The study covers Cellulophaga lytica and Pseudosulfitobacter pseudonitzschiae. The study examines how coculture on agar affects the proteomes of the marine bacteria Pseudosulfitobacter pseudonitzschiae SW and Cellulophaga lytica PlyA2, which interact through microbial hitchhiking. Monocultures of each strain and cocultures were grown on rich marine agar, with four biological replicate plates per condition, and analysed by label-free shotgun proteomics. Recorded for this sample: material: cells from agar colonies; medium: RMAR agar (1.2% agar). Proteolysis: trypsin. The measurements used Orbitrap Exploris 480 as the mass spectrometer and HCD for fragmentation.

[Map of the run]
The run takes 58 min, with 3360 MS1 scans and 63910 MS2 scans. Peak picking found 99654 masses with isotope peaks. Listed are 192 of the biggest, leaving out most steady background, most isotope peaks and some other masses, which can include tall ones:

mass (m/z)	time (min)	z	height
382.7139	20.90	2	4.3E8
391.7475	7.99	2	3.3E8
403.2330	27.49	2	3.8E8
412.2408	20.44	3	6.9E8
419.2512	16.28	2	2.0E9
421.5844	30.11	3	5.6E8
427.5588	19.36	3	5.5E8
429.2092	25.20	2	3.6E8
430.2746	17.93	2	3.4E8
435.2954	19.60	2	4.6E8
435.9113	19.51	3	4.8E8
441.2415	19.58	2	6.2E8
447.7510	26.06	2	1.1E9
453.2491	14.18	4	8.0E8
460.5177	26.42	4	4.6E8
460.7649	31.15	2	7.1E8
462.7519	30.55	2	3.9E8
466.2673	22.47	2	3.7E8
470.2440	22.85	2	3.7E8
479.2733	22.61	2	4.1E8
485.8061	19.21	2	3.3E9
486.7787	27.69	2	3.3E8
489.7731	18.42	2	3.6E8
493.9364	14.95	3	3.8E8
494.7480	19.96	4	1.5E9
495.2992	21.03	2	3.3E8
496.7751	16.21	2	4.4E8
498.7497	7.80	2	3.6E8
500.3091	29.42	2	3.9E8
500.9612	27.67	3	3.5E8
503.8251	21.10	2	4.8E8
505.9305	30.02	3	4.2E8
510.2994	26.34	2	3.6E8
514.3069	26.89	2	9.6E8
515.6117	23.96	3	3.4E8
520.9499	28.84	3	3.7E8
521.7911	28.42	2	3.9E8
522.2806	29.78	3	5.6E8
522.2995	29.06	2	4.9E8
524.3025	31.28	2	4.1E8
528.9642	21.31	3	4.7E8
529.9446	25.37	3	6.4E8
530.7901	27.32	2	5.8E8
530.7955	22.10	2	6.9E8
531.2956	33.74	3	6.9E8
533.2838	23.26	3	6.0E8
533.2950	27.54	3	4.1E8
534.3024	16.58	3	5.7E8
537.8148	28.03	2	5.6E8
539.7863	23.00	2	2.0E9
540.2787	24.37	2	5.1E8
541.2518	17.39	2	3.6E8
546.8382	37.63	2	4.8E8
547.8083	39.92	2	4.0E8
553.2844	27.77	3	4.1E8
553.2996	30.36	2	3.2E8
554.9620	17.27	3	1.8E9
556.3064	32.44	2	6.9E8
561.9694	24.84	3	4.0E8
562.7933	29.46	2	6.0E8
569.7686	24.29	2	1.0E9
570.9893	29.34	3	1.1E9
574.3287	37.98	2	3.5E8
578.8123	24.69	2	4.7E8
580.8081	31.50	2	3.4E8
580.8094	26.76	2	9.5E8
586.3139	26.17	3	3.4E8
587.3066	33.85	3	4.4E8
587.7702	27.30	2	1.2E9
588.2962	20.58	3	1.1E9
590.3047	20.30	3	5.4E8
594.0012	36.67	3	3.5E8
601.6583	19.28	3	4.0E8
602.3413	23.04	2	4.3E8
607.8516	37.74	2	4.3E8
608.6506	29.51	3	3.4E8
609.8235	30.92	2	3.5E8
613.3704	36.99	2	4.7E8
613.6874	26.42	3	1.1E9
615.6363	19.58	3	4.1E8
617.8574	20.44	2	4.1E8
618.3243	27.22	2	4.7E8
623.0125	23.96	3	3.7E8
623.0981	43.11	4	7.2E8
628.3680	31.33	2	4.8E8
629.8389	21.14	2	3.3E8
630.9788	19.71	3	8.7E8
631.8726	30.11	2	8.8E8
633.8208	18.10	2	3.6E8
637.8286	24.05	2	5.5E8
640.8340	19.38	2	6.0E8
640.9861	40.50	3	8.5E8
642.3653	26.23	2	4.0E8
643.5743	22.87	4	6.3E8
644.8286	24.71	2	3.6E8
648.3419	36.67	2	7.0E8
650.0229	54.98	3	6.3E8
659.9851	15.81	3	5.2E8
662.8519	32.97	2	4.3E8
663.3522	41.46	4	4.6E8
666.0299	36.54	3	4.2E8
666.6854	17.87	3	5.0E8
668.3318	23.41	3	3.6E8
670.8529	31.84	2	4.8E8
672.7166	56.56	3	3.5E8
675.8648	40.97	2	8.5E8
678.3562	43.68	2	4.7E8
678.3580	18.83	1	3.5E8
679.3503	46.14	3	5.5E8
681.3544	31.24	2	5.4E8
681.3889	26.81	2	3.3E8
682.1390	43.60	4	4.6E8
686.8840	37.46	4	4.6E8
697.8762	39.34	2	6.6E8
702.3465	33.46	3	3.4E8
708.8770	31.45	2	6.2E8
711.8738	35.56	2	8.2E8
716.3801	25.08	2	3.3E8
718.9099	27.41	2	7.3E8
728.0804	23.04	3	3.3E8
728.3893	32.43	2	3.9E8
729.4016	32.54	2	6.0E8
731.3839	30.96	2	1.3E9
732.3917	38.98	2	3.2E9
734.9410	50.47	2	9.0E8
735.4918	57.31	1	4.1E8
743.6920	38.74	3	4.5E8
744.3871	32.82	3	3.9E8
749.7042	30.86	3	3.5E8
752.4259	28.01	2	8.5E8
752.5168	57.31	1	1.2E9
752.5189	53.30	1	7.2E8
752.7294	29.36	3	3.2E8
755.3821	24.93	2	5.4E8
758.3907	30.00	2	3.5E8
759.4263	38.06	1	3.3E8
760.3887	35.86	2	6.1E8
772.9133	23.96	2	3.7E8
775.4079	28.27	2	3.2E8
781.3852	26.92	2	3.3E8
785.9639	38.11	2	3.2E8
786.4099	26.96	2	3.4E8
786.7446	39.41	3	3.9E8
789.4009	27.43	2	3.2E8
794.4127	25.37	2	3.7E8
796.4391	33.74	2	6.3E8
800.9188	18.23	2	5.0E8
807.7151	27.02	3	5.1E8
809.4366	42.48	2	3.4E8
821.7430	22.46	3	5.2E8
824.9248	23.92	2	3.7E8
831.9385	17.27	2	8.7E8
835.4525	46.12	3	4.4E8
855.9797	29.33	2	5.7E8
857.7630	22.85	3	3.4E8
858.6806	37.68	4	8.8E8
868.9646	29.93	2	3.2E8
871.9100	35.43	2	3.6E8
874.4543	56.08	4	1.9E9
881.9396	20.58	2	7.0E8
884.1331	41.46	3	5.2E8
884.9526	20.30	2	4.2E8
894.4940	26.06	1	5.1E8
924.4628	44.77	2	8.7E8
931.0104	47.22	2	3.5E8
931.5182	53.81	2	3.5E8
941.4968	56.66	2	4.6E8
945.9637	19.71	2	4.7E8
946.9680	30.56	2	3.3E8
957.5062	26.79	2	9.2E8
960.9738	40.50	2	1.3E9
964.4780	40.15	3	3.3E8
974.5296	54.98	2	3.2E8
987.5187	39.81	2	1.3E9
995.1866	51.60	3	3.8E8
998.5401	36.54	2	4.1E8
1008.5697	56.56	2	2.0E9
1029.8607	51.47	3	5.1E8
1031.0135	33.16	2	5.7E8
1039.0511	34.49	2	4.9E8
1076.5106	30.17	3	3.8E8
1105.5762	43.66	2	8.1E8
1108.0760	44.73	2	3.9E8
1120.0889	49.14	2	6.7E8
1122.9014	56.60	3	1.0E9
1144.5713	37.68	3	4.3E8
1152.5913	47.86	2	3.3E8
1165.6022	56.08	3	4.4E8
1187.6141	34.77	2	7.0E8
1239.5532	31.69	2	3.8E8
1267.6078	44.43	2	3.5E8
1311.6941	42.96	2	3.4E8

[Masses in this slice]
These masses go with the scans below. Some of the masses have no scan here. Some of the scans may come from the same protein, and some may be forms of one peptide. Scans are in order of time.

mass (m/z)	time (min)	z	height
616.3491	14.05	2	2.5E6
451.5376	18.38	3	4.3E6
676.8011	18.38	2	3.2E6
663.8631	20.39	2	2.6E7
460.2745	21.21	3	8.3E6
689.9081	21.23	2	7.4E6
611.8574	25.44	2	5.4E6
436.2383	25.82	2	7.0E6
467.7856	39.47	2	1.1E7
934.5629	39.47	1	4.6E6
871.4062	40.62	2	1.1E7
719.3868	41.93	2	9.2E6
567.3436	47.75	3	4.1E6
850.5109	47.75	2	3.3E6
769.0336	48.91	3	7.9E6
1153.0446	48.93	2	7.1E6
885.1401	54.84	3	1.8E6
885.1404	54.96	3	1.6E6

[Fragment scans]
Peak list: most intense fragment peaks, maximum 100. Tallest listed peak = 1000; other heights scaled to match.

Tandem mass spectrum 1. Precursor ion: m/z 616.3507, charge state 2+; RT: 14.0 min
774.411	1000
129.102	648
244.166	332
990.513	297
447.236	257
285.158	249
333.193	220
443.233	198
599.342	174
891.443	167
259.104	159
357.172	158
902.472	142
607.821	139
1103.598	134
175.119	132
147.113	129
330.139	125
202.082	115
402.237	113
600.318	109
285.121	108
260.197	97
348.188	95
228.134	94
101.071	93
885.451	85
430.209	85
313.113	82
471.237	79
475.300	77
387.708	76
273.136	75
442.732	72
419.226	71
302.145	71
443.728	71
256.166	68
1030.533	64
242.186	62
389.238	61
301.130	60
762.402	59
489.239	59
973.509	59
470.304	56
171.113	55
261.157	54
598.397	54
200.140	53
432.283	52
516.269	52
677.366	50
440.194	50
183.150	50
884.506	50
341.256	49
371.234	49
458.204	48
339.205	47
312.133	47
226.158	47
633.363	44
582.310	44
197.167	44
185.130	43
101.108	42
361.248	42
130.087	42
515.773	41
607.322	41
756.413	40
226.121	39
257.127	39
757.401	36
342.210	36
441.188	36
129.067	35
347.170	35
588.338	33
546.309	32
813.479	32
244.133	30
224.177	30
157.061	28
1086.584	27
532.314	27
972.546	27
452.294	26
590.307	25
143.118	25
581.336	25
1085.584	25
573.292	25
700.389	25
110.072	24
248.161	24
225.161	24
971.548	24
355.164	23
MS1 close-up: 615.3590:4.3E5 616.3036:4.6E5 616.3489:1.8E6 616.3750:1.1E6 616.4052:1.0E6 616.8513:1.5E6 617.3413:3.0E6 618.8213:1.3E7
Annotation: 101.108 (a(1)), 129.102 (y(1)-H2O), 130.087 (y(1)-NH3), 147.113 (y(1)), 224.177 (b(2)-H2O), 225.161 (b(2)-NH3), 242.186 (b(2)), 244.133 (y(2)-NH3), 261.157 (y(2)), 341.256 (b(3)), 348.188 (y(3)), 419.226 (y(4)), 452.294 (b(4)-H2O), 470.304 (b(4)), 532.314 (y(5)), 581.336 (b(5)-H2O), 582.310 (b(5)-NH3), 599.342 (b(5)), 633.363 (y(6)), 700.389 (b(6)), 762.402 (y(7)), 813.479 (b(7)), 884.506 (b(8)), 891.443 (y(8)), 971.548 (b(9)), 972.546 (b(9) M+1), 990.513 (y(9)), 1085.584 (b(10)), 1086.584 (y(10)-NH3), 1103.598 (y(10))
Rank 1: KLVEETLASNK
Match probability: 99%

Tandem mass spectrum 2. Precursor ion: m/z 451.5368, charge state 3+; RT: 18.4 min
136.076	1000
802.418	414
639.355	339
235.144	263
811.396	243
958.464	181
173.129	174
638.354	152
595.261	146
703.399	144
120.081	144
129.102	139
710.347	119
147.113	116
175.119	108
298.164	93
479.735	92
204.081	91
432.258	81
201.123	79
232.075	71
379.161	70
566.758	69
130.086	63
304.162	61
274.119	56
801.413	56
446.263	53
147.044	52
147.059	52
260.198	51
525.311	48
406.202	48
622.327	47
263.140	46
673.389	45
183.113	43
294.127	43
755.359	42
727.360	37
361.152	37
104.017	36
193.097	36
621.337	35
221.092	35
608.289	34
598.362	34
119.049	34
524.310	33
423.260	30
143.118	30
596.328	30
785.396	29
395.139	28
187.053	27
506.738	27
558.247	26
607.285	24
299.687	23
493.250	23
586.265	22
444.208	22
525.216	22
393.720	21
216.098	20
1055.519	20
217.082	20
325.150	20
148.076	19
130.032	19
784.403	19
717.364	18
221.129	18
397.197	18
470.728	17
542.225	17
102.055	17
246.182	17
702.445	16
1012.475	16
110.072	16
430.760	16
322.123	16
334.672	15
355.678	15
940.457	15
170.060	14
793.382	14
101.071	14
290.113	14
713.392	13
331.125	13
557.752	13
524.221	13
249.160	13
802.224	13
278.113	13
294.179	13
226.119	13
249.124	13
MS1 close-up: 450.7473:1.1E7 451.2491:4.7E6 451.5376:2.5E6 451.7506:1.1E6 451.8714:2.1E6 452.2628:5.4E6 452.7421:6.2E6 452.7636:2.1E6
Annotation: 102.055 (imm E), 120.081 (imm F), 136.076 (imm Y), 175.119 (y(1)), 193.097 (a(2)), 204.081 (int. GC[+71.0371]-CO), 217.082 (int. TD), 221.092 (b(2)), 221.129 (int. FT-CO), 232.075 (int. GC[+71.0371]), 249.124 (int. FT), 294.127 (int. C[+71.0371]F-CO), 298.164 (y(4)++), 304.162 (y(2)), 322.123 (int. C[+71.0371]F), 355.678 (y(5)++), 395.139 (b(3)), 397.197 (y(6)-H2O++), 406.202 (y(6)++), 432.258 (y(3)), 470.728 (y(7)-H2O++), 479.735 (y(7)++), 557.752 (y(8)-H2O++), 558.247 (y(8)-NH3++), 566.758 (y(8)++), 586.265 (y(9)-H2O++), 710.347 (y(5)), 793.382 (y(6)-H2O), 811.396 (y(6)), 940.457 (y(7)-H2O), 958.464 (y(7))
Rank 1: YGC[+71.0371]FTDYKER
Match probability: 90%
Apparently also in the isolation window: VYNTYIK, 2+, precursor 450.75. Ions: 147.113 (y(1)), 260.198 (y(2)), 263.140 (b(2)), 423.260 (y(3)), 524.310 (y(4)), 638.354 (y(5)), 801.413 (y(6))

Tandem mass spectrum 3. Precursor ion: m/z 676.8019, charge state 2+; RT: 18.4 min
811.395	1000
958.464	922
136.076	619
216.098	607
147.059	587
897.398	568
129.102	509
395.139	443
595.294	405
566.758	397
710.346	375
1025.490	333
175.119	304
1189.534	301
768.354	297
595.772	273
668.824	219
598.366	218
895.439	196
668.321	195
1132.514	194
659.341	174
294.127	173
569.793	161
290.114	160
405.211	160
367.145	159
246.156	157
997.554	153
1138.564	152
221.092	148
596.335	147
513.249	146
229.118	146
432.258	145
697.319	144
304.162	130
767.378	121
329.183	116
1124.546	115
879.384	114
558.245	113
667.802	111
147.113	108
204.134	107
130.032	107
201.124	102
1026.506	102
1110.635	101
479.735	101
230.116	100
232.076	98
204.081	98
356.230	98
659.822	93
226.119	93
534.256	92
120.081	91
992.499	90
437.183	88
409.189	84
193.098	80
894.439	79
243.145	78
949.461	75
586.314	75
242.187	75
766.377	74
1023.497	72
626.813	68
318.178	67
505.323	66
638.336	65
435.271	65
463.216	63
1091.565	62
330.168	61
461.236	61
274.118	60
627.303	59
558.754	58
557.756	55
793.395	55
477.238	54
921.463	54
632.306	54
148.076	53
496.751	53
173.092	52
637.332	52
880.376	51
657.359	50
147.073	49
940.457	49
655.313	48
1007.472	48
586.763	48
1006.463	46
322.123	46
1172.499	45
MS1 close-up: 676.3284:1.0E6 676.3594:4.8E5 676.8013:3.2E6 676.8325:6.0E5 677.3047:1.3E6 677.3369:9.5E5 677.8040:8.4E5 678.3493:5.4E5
Same neutral mass as scan 2, at another charge and at about the same time. Shared peaks include scan 2's y(1), y(2), y(3), y(5), y(6), y(7), y(7)++ and y(8)++.
Annotation: 120.081 (imm F), 136.076 (imm Y), 175.119 (y(1)), 193.098 (a(2)), 221.092 (b(2)), 304.162 (y(2)), 367.145 (a(3)), 395.139 (b(3)), 432.258 (y(3)), 479.735 (y(7)++), 557.756 (y(8)-H2O++), 558.245 (y(8)-NH3++), 566.758 (y(8)++), 667.802 (p-H2O++), 710.346 (y(5)), 811.395 (y(6)), 940.457 (y(7)-H2O), 958.464 (y(7)), 1132.514 (y(8)), 1172.499 (y(9)-NH3), 1189.534 (y(9))
Rank 1: YGC[+71.0371]FTDYKER
Match probability: 90%

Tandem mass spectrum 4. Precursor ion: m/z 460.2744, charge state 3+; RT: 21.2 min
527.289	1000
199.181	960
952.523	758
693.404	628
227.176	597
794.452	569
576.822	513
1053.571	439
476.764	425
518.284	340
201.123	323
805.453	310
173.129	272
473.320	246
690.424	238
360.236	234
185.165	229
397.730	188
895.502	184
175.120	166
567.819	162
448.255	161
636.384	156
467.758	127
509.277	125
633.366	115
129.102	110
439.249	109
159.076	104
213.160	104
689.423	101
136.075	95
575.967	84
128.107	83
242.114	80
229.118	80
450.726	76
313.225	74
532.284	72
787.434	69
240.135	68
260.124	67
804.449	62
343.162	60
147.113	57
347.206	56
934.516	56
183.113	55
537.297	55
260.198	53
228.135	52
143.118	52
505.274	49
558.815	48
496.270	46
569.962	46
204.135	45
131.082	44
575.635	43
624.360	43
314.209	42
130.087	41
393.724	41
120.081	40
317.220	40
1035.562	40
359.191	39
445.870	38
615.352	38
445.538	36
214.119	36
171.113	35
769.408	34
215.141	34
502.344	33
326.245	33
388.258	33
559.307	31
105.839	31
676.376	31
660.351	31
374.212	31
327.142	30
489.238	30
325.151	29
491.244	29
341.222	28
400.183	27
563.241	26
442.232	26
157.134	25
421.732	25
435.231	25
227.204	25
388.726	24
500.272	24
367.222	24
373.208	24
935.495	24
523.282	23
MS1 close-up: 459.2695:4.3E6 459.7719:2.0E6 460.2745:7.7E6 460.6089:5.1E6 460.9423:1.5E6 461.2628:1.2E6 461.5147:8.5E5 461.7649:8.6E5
Annotation: 131.082 (int. TG-CO), 136.075 (imm Y), 143.118 (int. IG-CO), 159.076 (int. TG), 171.113 (int. IG), 173.129 (int. VT-CO), 175.120 (y(1)), 183.113 (int. VT-H2O), 185.165 (int. LV-CO), 199.181 (a(2)), 201.123 (int. VT), 213.160 (int. LV), 227.176 (b(2)), 242.114 (int. TGT-H2O), 260.124 (int. TGT), 314.209 (int. LVT), 326.245 (b(3)), 347.206 (y(6)++), 359.191 (int. VTGT), 360.236 (y(3)), 388.726 (y(7)-H2O++), 397.730 (y(7)++), 439.249 (y(8)-H2O++), 448.255 (y(8)++), 467.758 (y(9)-H2O++), 473.320 (y(4)), 476.764 (y(9)++), 518.284 (y(10)-H2O++), 527.289 (y(10)++), 567.819 (y(11)-H2O++), 576.822 (y(11)++), 624.360 (y(12)-H2O++), 633.366 (y(12)++), 636.384 (y(5)), 676.376 (y(6)-NH3), 693.404 (y(6)), 794.452 (y(7)), 895.502 (y(8)), 934.516 (y(9)-H2O), 935.495 (y(9)-NH3), 952.523 (y(9)), 1035.562 (y(10)-H2O), 1053.571 (y(10))
Rank 1: ILVTGTTGYIGKR
Match probability: 99%
Apparently also in the isolation window: IDSTLALGK, 2+, precursor 459.27. Ions: 147.113 (y(1)), 204.135 (y(2)), 229.118 (b(2)), 317.220 (y(3)), 388.258 (y(4)), 689.423 (y(7)), 804.449 (y(8))

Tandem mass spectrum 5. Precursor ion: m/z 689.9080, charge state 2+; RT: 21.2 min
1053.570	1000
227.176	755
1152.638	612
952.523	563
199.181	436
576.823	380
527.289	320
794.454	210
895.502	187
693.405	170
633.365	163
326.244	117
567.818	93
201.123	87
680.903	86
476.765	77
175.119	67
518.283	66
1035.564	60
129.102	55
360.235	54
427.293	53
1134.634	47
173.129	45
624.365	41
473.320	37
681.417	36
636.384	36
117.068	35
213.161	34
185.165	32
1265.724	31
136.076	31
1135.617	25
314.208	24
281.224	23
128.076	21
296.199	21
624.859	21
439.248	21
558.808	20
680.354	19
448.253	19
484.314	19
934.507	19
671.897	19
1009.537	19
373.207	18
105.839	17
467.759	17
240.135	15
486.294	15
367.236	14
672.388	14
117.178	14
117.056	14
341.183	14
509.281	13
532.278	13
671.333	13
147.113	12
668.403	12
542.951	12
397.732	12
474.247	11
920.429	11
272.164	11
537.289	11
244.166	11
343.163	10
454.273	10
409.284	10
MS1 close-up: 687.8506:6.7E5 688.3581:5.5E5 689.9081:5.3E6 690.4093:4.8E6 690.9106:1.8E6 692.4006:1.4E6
The same neutral mass as scan 4, at another charge and at about the same time. The peaks in common include that scan's y(8), y(8)++, y(9), y(9)++, y(10), y(10)++, y(11)++ and y(12)++.
Annotation: 136.076 (imm Y), 173.129 (int. VT-CO), 175.119 (y(1)), 185.165 (int. LV-CO), 199.181 (a(2)), 201.123 (int. VT), 213.161 (int. LV), 227.176 (b(2)), 296.199 (int. LVT-H2O), 314.208 (int. LVT), 326.244 (b(3)), 360.235 (y(3)), 397.732 (y(7)++), 409.284 (b(4)-H2O), 427.293 (b(4)), 439.248 (y(8)-H2O++), 448.253 (y(8)++), 467.759 (y(9)-H2O++), 473.320 (y(4)), 476.765 (y(9)++), 484.314 (b(5)), 518.283 (y(10)-H2O++), 527.289 (y(10)++), 567.818 (y(11)-H2O++), 576.823 (y(11)++), 624.365 (y(12)-H2O++), 633.365 (y(12)++), 636.384 (y(5)), 668.403 (b(7)-H2O), 680.903 (p-H2O++), 693.405 (y(6)), 794.454 (y(7)), 895.502 (y(8)), 934.507 (y(9)-H2O), 952.523 (y(9)), 1035.564 (y(10)-H2O), 1053.570 (y(10)), 1134.634 (y(11)-H2O), 1135.617 (y(11)-NH3), 1152.638 (y(11)), 1265.724 (y(12))
Rank 1: ILVTGTTGYIGKR
Match probability: 99%

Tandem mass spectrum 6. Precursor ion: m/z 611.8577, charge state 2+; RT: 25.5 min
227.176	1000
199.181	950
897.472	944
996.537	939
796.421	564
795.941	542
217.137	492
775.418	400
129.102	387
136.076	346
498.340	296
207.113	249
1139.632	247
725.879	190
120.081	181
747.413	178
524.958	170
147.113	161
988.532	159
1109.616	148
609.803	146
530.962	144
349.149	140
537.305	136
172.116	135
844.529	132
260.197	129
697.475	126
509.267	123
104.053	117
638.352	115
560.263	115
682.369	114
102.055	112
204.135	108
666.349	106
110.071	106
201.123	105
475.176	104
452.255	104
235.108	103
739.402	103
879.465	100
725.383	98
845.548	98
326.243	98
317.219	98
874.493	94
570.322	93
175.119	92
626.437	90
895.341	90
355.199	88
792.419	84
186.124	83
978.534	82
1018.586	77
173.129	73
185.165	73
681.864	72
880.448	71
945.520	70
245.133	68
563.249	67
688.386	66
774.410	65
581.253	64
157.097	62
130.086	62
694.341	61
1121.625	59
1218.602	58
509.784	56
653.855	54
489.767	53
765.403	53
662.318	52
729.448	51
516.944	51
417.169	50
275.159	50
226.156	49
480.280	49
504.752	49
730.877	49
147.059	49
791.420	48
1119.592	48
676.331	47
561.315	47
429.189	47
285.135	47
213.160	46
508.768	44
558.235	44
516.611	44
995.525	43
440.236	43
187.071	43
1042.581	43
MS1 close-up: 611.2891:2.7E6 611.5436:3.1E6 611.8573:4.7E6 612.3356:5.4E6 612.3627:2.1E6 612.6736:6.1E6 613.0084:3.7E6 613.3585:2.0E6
Relative to scan 4, this peptide measures about 156.10 Da lighter. The peaks in common include scan 4's b(2) and b(3). Shifted by that mass: that scan's y(3) to 204.135 (y(2) here), y(4) to 317.219 (y(3) here), y(5) to 480.280 (y(4) here), y(6) to 537.305 (y(5) here), y(7) to 638.352 (y(6) here).
Annotation: 129.102 (y(1)-H2O), 130.086 (y(1)-NH3), 136.076 (imm Y), 147.113 (y(1)), 173.129 (int. VT-CO), 185.165 (int. LV-CO), 186.124 (y(2)-H2O), 199.181 (a(2)), 201.123 (int. VT), 204.135 (y(2)), 213.160 (int. LV), 227.176 (b(2)), 317.219 (y(3)), 326.243 (b(3)), 440.236 (y(9)-H2O++), 480.280 (y(4)), 489.767 (y(10)-H2O++), 537.305 (y(5)), 638.352 (y(6)), 739.402 (y(7)), 796.421 (y(8)), 879.465 (y(9)-H2O), 880.448 (y(9)-NH3), 897.472 (y(9)), 978.534 (y(10)-H2O), 996.537 (y(10)), 1109.616 (y(11))
Rank 1: ILVTGTTGYIGK
Match probability: 99%

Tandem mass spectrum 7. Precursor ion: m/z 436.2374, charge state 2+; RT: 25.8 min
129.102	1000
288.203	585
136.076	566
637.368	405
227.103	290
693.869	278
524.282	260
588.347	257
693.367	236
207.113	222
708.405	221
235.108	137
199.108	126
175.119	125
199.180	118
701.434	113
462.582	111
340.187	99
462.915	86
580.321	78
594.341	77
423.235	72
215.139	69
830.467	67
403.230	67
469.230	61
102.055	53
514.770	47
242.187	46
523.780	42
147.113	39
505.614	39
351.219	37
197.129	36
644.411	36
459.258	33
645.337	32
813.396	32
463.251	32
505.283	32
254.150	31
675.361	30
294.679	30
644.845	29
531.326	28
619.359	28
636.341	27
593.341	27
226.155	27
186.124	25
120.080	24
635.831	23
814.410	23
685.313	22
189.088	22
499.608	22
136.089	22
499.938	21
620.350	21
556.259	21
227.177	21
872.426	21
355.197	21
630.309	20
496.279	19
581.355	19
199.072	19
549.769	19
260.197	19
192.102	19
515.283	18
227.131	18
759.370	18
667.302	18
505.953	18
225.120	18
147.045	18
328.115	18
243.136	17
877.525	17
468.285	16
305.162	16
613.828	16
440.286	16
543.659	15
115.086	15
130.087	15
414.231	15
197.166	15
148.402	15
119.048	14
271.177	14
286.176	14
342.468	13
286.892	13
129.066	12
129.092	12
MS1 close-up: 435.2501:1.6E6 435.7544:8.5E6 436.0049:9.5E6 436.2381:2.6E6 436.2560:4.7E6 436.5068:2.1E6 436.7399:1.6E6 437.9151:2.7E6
Annotation: 120.080 (imm F), 136.076 (imm Y), 175.119 (y(1)), 207.113 (a(2)), 235.108 (b(2)), 286.176 (int. ALT), 305.162 (y(2)-NH3), 423.235 (y(3)), 524.282 (y(4)), 619.359 (y(5)-H2O), 637.368 (y(5)), 708.405 (y(6))
Rank 1: YALTTFR
Match probability: 99%
Apparently also in the isolation window: IIKPEIESELGKDIR, 4+, precursor 435.75. Ions: 227.177 (b(2)), 288.203 (y(2)), 403.230 (y(3)), 531.326 (y(4)), 588.347 (y(5)), 701.434 (y(6))

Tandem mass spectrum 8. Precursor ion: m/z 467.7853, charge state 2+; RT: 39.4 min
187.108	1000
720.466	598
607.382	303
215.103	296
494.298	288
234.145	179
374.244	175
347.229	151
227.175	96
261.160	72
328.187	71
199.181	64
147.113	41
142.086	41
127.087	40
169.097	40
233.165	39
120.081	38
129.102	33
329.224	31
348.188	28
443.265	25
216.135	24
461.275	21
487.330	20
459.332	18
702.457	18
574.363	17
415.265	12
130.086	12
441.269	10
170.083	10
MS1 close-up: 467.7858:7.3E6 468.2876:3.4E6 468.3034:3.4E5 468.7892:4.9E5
Annotation: 120.081 (imm F), 129.102 (y(1)-H2O), 130.086 (y(1)-NH3), 147.113 (y(1)), 187.108 (a(2)), 199.181 (int. LL-CO), 215.103 (b(2)), 216.135 (y(2)-H2O), 227.175 (int. LL), 233.165 (int. LF-CO), 234.145 (y(2)), 261.160 (int. LF), 328.187 (b(3)), 347.229 (y(3)), 374.244 (int. LLF), 441.269 (b(4)), 461.275 (int. LFLS), 487.330 (int. LLFL), 494.298 (y(4)), 607.382 (y(5)), 702.457 (y(6)-H2O), 720.466 (y(6))
Rank 1: DVLLFLSK
Match probability: 99%

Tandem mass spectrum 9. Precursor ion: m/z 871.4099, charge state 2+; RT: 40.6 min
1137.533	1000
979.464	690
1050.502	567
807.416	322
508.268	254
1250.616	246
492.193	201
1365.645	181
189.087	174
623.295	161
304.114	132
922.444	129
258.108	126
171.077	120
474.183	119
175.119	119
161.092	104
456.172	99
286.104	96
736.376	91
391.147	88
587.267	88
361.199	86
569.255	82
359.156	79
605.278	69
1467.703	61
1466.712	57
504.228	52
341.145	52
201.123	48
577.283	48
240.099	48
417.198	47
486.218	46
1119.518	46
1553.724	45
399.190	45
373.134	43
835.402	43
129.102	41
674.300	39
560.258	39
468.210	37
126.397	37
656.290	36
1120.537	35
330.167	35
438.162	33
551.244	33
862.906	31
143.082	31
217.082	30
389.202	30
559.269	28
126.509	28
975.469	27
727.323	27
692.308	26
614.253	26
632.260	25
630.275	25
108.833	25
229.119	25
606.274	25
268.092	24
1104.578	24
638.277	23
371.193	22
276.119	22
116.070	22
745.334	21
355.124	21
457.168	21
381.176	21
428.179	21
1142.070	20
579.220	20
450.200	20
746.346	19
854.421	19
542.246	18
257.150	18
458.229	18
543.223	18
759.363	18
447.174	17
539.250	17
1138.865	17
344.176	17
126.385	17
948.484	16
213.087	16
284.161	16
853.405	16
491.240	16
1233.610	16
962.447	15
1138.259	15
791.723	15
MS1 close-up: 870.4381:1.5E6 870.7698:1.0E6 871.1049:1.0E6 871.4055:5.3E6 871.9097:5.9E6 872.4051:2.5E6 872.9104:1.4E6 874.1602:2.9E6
Annotation: 161.092 (a(2)), 171.077 (b(2)-H2O), 175.119 (y(1)), 189.087 (b(2)), 201.123 (int. LS), 217.082 (int. TD), 229.119 (int. DL), 258.108 (b(3)-H2O), 276.119 (b(3)), 286.104 (int. STD-H2O), 304.114 (int. STD), 330.167 (int. TDL), 344.176 (y(2)-NH3), 359.156 (b(4)-H2O), 361.199 (y(2)), 391.147 (int. SSTD), 417.198 (int. STDL), 474.183 (b(5)-H2O), 491.240 (y(3)-NH3), 492.193 (b(5)), 508.268 (y(3)), 577.283 (a(6)), 587.267 (b(6)-H2O), 605.278 (b(6)), 623.295 (y(4)), 674.300 (b(7)-H2O), 692.308 (b(7)), 736.376 (y(5)), 745.334 (b(8)-H2O), 807.416 (y(6)), 922.444 (y(7)), 962.447 (y(8)-NH3), 979.464 (y(8)), 1050.502 (y(9)), 1119.518 (b(12)), 1137.533 (y(10)), 1250.616 (y(11)), 1365.645 (y(12)), 1553.724 (y(14))
Rank 1: TSSTDLSAGDALDFWR
Match probability: 99%

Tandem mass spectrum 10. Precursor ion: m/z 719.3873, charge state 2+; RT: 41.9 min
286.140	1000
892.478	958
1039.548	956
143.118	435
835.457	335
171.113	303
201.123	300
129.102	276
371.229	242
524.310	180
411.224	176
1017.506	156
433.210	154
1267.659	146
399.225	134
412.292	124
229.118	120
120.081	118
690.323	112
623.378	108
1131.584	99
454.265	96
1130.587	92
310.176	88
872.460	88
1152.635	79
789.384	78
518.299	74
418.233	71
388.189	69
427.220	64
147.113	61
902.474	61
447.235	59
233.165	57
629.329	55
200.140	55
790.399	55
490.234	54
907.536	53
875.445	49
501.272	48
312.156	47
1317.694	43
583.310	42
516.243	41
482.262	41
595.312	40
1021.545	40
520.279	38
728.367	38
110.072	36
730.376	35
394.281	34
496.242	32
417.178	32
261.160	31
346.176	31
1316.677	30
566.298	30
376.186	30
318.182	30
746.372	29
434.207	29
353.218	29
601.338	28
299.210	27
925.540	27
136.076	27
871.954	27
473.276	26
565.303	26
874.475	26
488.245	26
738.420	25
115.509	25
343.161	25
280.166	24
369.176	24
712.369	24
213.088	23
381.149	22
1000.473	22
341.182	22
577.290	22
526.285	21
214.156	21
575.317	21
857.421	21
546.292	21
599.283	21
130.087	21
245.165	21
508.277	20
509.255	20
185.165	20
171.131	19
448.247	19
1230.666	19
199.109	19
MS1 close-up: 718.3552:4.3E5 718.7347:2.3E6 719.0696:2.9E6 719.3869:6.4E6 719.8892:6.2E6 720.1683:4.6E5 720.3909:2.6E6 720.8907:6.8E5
Annotation: 120.081 (imm F), 129.102 (y(1)-H2O), 130.087 (y(1)-NH3), 136.076 (imm Y), 143.118 (a(2)), 147.113 (y(1)), 171.113 (b(2)), 201.123 (int. ID-CO), 213.088 (int. PD), 229.118 (int. ID), 233.165 (int. IF-CO), 261.160 (int. IF), 286.140 (b(3)), 310.176 (y(2)), 312.156 (int. PDV), 318.182 (int. IFG), 369.176 (int. GPDV), 371.229 (a(4)), 376.186 (int. DIF), 399.225 (b(4)), 411.224 (y(3)), 417.178 (int. FGPD), 418.233 (y(7)++), 433.210 (int. DIFG), 518.299 (a(5)), 520.279 (y(9)++), 524.310 (y(4)), 526.285 (int. PDVLT), 546.292 (b(5)), 623.378 (y(5)), 835.457 (y(7)), 874.475 (y(8)-H2O), 875.445 (y(8)-NH3), 892.478 (y(8)), 1021.545 (y(9)-H2O), 1039.548 (y(9)), 1152.635 (y(10)), 1267.659 (y(11))
Rank 1: GIDIFGPDVLTYK
Match probability: 99%
Apparently also in the isolation window: VAKLPTVESVIDLVNEHYK, 3+, precursor 718.73. Ions: 299.210 (b(3)), 412.292 (b(4)), 447.235 (y(3)), 690.323 (y(5)), 902.474 (y(7)), 925.540 (b(9)), 1017.506 (y(8)), 1130.587 (y(9))

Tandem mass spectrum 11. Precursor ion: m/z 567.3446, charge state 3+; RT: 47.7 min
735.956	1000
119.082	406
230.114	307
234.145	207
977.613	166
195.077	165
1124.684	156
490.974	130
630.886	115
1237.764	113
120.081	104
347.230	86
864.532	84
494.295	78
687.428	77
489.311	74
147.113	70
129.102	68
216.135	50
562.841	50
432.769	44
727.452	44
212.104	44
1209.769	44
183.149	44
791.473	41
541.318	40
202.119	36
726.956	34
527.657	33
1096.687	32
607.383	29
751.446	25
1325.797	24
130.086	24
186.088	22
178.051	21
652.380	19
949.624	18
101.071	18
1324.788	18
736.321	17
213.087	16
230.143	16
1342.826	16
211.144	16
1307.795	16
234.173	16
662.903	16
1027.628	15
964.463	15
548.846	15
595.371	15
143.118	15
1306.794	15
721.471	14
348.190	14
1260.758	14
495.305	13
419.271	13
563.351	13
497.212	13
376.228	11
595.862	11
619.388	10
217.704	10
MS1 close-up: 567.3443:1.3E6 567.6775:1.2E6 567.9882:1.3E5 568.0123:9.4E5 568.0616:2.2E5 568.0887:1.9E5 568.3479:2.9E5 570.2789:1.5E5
Relative to scan 8, the neutral mass is about 765.46 Da heavier. Shared peaks include scan 8's y(1), y(2), y(3), y(4) and y(5).
Annotation: 101.071 (imm Q), 120.081 (imm F), 129.102 (y(1)-H2O), 130.086 (y(1)-NH3), 147.113 (y(1)), 183.149 (int. PL-CO), 202.119 (a(2)), 211.144 (int. PL), 212.104 (b(2)-H2O), 213.087 (b(2)-NH3), 216.135 (y(2)-H2O), 230.114 (b(2)), 234.145 (y(2)), 347.230 (y(3)), 348.190 (int. FLS), 490.974 (y(13)+++), 494.295 (y(4)), 595.371 (y(10)++), 607.383 (y(5)), 630.886 (y(11)++), 652.380 (int. PLAVRD), 687.428 (y(12)++), 726.956 (y(13)-H2O++), 727.452 (y(13)-H2O++ M+1), 735.956 (y(13)++), 791.473 (y(14)-NH3++), 1260.758 (y(11))
Rank 1: TQPLAVRDVLLFLSK
Match probability: 99%

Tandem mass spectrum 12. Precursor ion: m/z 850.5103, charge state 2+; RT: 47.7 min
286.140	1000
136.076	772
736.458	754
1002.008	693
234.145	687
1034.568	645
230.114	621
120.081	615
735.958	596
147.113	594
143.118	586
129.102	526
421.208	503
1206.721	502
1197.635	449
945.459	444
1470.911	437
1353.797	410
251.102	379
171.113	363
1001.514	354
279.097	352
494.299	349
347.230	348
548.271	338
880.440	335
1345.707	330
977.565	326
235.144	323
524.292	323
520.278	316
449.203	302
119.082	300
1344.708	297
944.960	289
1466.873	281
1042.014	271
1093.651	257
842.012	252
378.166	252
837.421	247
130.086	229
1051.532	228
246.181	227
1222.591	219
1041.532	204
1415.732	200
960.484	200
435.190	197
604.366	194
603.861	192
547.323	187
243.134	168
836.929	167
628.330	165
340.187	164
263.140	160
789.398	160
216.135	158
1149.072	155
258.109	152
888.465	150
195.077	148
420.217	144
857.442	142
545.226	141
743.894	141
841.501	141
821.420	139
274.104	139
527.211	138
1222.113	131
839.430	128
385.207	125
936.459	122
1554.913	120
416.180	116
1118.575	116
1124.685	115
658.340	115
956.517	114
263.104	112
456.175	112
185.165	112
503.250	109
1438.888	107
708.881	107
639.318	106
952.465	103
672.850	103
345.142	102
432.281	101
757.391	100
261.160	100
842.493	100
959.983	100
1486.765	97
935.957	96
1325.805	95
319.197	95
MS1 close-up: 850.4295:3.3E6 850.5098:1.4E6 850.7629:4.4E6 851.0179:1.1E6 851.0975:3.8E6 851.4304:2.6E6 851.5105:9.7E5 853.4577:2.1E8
Same neutral mass as scan 11, in a different charge state and at about the same time. Shared peaks include that scan's b(2), y(1), y(2), y(3), y(4) and y(13)++.
Annotation: 120.081 (imm F), 129.102 (y(1)-H2O), 130.086 (y(1)-NH3), 147.113 (y(1)), 216.135 (y(2)-H2O), 230.114 (b(2)), 234.145 (y(2)), 347.230 (y(3)), 494.299 (y(4)), 547.323 (b(10)++), 603.861 (b(11)++), 604.366 (b(11)++ M+1), 735.958 (y(13)++), 736.458 (y(13)++ M+1), 841.501 (p-H2O++), 1093.651 (b(10)), 1206.721 (b(11)), 1325.805 (a(12)), 1353.797 (b(12)), 1438.888 (a(13)), 1466.873 (b(13)), 1470.911 (y(13))
Rank 1: TQPLAVRDVLLFLSK
Match probability: 90%
Apparently also in the isolation window: GLDYVIESGEAAFYGPKLDFMVK, 3+, precursor 850.42. Ions: 171.113 (b(2)), 246.181 (y(2)), 286.140 (b(3)), 449.203 (b(4)), 524.292 (y(4)), 548.271 (b(5)), 639.318 (y(5)), 1034.568 (y(9)), 1197.635 (y(10)), 1344.708 (y(11))

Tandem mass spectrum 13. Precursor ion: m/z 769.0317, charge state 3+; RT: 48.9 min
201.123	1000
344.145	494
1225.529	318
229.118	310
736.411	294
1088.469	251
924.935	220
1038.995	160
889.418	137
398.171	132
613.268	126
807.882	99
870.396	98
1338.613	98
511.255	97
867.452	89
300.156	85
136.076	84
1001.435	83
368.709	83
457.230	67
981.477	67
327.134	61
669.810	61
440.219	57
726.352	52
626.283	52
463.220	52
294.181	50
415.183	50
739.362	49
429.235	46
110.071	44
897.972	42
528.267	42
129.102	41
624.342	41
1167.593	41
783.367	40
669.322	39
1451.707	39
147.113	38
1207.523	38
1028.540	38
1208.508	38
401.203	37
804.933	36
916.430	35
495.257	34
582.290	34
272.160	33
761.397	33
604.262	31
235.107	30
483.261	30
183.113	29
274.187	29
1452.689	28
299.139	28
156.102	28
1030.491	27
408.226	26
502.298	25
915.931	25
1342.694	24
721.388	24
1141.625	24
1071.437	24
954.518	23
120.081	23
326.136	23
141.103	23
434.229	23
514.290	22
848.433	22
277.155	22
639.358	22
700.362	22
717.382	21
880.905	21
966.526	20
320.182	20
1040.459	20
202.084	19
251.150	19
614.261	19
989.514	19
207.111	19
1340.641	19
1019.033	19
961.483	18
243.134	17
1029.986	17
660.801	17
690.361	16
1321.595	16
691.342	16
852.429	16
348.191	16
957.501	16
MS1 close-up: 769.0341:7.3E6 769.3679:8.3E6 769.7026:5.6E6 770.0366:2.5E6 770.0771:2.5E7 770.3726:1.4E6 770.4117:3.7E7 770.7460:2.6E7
Annotation: 110.071 (imm H), 120.081 (imm F), 129.102 (y(1)-H2O), 136.076 (imm Y), 147.113 (y(1)), 201.123 (a(2)), 202.084 (int. SN), 207.111 (int. AY-CO), 229.118 (b(2)), 235.107 (int. AY), 251.150 (int. IH), 277.155 (y(2)-NH3), 294.181 (y(2)), 299.139 (int. YY-CO), 300.156 (int. DIA), 326.136 (b(3)-H2O), 327.134 (int. YY), 344.145 (b(3)), 348.191 (int. IAY), 398.171 (int. AYY), 408.226 (y(3)), 429.235 (a(4)), 440.219 (int. YYL), 457.230 (b(4)), 463.220 (int. DIAY), 495.257 (y(4)), 511.255 (int. IAYY), 528.267 (b(5)), 582.290 (y(5)), 604.262 (y(11)-H2O++), 613.268 (y(11)++), 660.801 (y(12)-H2O++), 669.322 (y(6)), 669.810 (y(12)++), 726.352 (y(13)++), 783.367 (y(7)), 807.882 (y(14)++), 870.396 (y(8)), 880.905 (y(15)-NH3++), 889.418 (y(15)++), 915.931 (y(16)-H2O++), 916.430 (y(16)-H2O++ M+1), 924.935 (y(16)++), 981.477 (y(17)++), 1001.435 (y(9)), 1029.986 (y(18)-H2O++), 1030.491 (y(18)-H2O++ M+1), 1038.995 (y(18)++), 1071.437 (y(10)-NH3), 1088.469 (y(10)), 1207.523 (y(11)-H2O), 1208.508 (y(11)-NH3), 1225.529 (y(11)), 1321.595 (y(12)-NH3), 1338.613 (y(12)), 1451.707 (y(13))
Rank 1: DIDIAYYLIHSMSNSSSNFK
Match probability: 99%

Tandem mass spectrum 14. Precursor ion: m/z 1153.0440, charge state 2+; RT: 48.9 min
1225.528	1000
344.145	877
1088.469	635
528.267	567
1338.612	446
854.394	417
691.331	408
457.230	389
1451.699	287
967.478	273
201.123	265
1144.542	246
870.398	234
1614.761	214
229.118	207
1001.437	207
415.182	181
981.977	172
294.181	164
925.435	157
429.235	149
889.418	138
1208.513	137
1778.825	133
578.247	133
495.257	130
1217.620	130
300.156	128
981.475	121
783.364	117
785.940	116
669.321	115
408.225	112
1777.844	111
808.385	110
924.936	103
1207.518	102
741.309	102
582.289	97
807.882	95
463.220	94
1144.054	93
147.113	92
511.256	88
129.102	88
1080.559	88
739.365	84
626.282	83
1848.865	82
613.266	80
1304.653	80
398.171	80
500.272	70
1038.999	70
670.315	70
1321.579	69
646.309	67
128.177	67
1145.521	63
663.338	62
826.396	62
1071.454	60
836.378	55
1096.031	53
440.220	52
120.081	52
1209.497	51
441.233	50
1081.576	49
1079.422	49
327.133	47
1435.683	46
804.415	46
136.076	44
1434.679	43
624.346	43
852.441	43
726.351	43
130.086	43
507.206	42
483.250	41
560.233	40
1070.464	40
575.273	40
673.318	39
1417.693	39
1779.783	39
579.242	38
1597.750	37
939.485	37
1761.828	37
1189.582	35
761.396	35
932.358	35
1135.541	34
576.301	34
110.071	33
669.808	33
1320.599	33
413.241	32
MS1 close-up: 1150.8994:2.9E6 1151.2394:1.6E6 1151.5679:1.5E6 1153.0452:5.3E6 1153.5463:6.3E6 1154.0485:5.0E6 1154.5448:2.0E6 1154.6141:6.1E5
Same neutral mass as scan 13, in a different charge state and at about the same time. Recurring here: that scan's y(12)++, y(13), y(13)++, y(14)++, y(15)++, y(16)++, y(17)++ and y(18)++.
Annotation: 110.071 (imm H), 120.081 (imm F), 129.102 (y(1)-H2O), 130.086 (y(1)-NH3), 136.076 (imm Y), 147.113 (y(1)), 201.123 (a(2)), 229.118 (b(2)), 294.181 (y(2)), 300.156 (int. DIA), 327.133 (int. YY), 344.145 (b(3)), 398.171 (int. AYY), 408.225 (y(3)), 413.241 (int. IDIA), 429.235 (a(4)), 440.220 (int. YYL), 457.230 (b(4)), 463.220 (int. DIAY), 495.257 (y(4)), 500.272 (a(5)), 511.256 (int. IAYY), 528.267 (b(5)), 582.289 (y(5)), 613.266 (y(11)++), 663.338 (a(6)), 669.321 (y(6)), 669.808 (y(12)++), 673.318 (b(6)-H2O), 691.331 (b(6)), 726.351 (y(13)++), 783.364 (y(7)), 807.882 (y(14)++), 808.385 (y(14)++ M+1), 826.396 (a(7)), 836.378 (b(7)-H2O), 854.394 (b(7)), 870.398 (y(8)), 889.418 (y(15)++), 924.936 (y(16)++), 925.435 (y(16)++ M+1), 939.485 (a(8)), 967.478 (b(8)), 981.475 (y(17)++), 981.977 (y(17)++ M+1), 1001.437 (y(9)), 1038.999 (y(18)++), 1070.464 (y(10)-H2O), 1080.559 (b(9)), 1088.469 (y(10)), 1144.542 (p-NH3++), 1207.518 (y(11)-H2O), 1208.513 (y(11)-H2O M+1), 1217.620 (b(10)), 1225.528 (y(11)), 1304.653 (b(11)), 1320.599 (y(12)-H2O), 1321.579 (y(12)-NH3), 1338.612 (y(12)), 1417.693 (b(12)-H2O), 1434.679 (y(13)-NH3), 1435.683 (b(12)), 1451.699 (y(13)), 1614.761 (y(14)), 1848.865 (y(16))
Rank 1: DIDIAYYLIHSMSNSSSNFK
Match probability: 99%

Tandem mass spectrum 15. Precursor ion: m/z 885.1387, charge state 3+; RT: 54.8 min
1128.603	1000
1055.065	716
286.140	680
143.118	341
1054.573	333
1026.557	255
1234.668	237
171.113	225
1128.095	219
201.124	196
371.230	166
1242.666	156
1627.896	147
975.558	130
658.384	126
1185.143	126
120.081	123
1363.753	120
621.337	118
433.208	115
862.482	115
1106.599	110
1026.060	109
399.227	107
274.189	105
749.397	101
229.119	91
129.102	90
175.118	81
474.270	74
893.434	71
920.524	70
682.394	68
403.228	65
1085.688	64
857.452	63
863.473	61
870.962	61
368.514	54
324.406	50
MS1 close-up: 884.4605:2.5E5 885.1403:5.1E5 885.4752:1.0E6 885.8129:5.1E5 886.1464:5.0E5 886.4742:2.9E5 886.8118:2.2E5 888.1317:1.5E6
Relative to scan 10, this peptide measures about 1215.63 Da heavier. The peaks in common include scan 10's b(2), b(3) and b(4). Moved by the same mass, divided by the ion's charge: that scan's y(7)++ to 1026.060 (y(17)++ here), y(9)++ to 1128.095 (y(19)++ here).
Annotation: 120.081 (imm F), 143.118 (a(2)), 171.113 (b(2)), 175.118 (y(1)), 201.124 (int. ID-CO), 229.119 (int. ID), 274.189 (y(2)), 286.140 (b(3)), 371.230 (a(4)), 399.227 (b(4)), 403.228 (y(3)), 433.208 (int. DIFG), 474.270 (y(4)), 621.337 (y(5)), 749.397 (y(6)), 862.482 (y(7)), 975.558 (y(8)), 1026.060 (y(17)++), 1026.557 (y(17)++ M+1), 1054.573 (y(18)++), 1106.599 (y(9)), 1128.095 (y(19)++), 1128.603 (b(11)), 1234.668 (y(10))
Rank 1: GIDIFGPDVLTYKQMLLQFAEVR
Match probability: 99%

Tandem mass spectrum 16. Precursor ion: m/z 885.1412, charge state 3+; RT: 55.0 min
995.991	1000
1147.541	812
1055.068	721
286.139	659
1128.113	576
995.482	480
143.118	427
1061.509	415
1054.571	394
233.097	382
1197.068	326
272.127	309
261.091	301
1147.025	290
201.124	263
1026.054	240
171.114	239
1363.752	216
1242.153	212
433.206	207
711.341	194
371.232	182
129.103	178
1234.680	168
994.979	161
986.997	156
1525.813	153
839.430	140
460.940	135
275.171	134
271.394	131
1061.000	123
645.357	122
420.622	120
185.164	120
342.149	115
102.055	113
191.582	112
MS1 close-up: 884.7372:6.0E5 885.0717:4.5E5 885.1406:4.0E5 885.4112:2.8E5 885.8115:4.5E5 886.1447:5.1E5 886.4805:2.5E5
The same precursor as scan 15 and at about the same time. The peaks in common include scan 15's b(2), b(3), y(10), y(17)++, y(18)++ and y(19)++.
Annotation: 102.055 (imm E), 143.118 (a(2)), 171.114 (b(2)), 286.139 (b(3)), 433.206 (int. DIFG), 1026.054 (y(17)++), 1054.571 (y(18)++), 1055.068 (y(18)++ M+1), 1128.113 (y(19)++), 1234.680 (y(10)), 1242.153 (y(21)++), 1525.813 (y(12))
Rank 1: GIDIFGPDVLTYKQMLLQFAEVR
Match probability: 90%

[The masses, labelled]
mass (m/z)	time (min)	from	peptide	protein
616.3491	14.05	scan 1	KLVEETLASNK	NAD-dependent epimerase/dehydratase (F0RE26)
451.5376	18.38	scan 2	YGC[+71.0371]FTDYKER	NAD-dependent epimerase/dehydratase (F0RE26)
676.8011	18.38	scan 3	YGC[+71.0371]FTDYKER	NAD-dependent epimerase/dehydratase (F0RE26)
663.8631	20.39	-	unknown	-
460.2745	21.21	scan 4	ILVTGTTGYIGKR	NAD-dependent epimerase/dehydratase (F0RE26)
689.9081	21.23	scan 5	ILVTGTTGYIGKR	NAD-dependent epimerase/dehydratase (F0RE26)
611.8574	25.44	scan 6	ILVTGTTGYIGK	NAD-dependent epimerase/dehydratase (F0RE26)
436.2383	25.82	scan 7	YALTTFR	NAD-dependent epimerase/dehydratase (F0RE26)
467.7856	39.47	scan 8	DVLLFLSK	NAD-dependent epimerase/dehydratase (F0RE26)
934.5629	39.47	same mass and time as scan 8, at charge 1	DVLLFLSK	NAD-dependent epimerase/dehydratase (F0RE26)
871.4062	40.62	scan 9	TSSTDLSAGDALDFWR	NAD-dependent epimerase/dehydratase (F0RE26)
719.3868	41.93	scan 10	GIDIFGPDVLTYK	NAD-dependent epimerase/dehydratase (F0RE26)
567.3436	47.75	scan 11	TQPLAVRDVLLFLSK	NAD-dependent epimerase/dehydratase (F0RE26)
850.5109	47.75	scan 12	TQPLAVRDVLLFLSK	NAD-dependent epimerase/dehydratase (F0RE26)
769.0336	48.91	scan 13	DIDIAYYLIHSMSNSSSNFK	NAD-dependent epimerase/dehydratase (F0RE26)
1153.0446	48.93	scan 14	DIDIAYYLIHSMSNSSSNFK	NAD-dependent epimerase/dehydratase (F0RE26)
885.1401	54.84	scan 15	GIDIFGPDVLTYKQMLLQFAEVR	NAD-dependent epimerase/dehydratase (F0RE26)
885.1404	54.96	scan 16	GIDIFGPDVLTYKQMLLQFAEVR	NAD-dependent epimerase/dehydratase (F0RE26)

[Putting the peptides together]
- Scans 1, 2, 3, 4, 5, 6, 7, 8, 9, 10, 11, 12, 13, 14, 15 and 16: 11 peptides of NAD-dependent epimerase/dehydratase (Celly_3164, F0RE26). These scans cover residues 3-15, 66-85, 127-144, 179-193, 204-226, 330-339 and 387-402 of its 474 residues.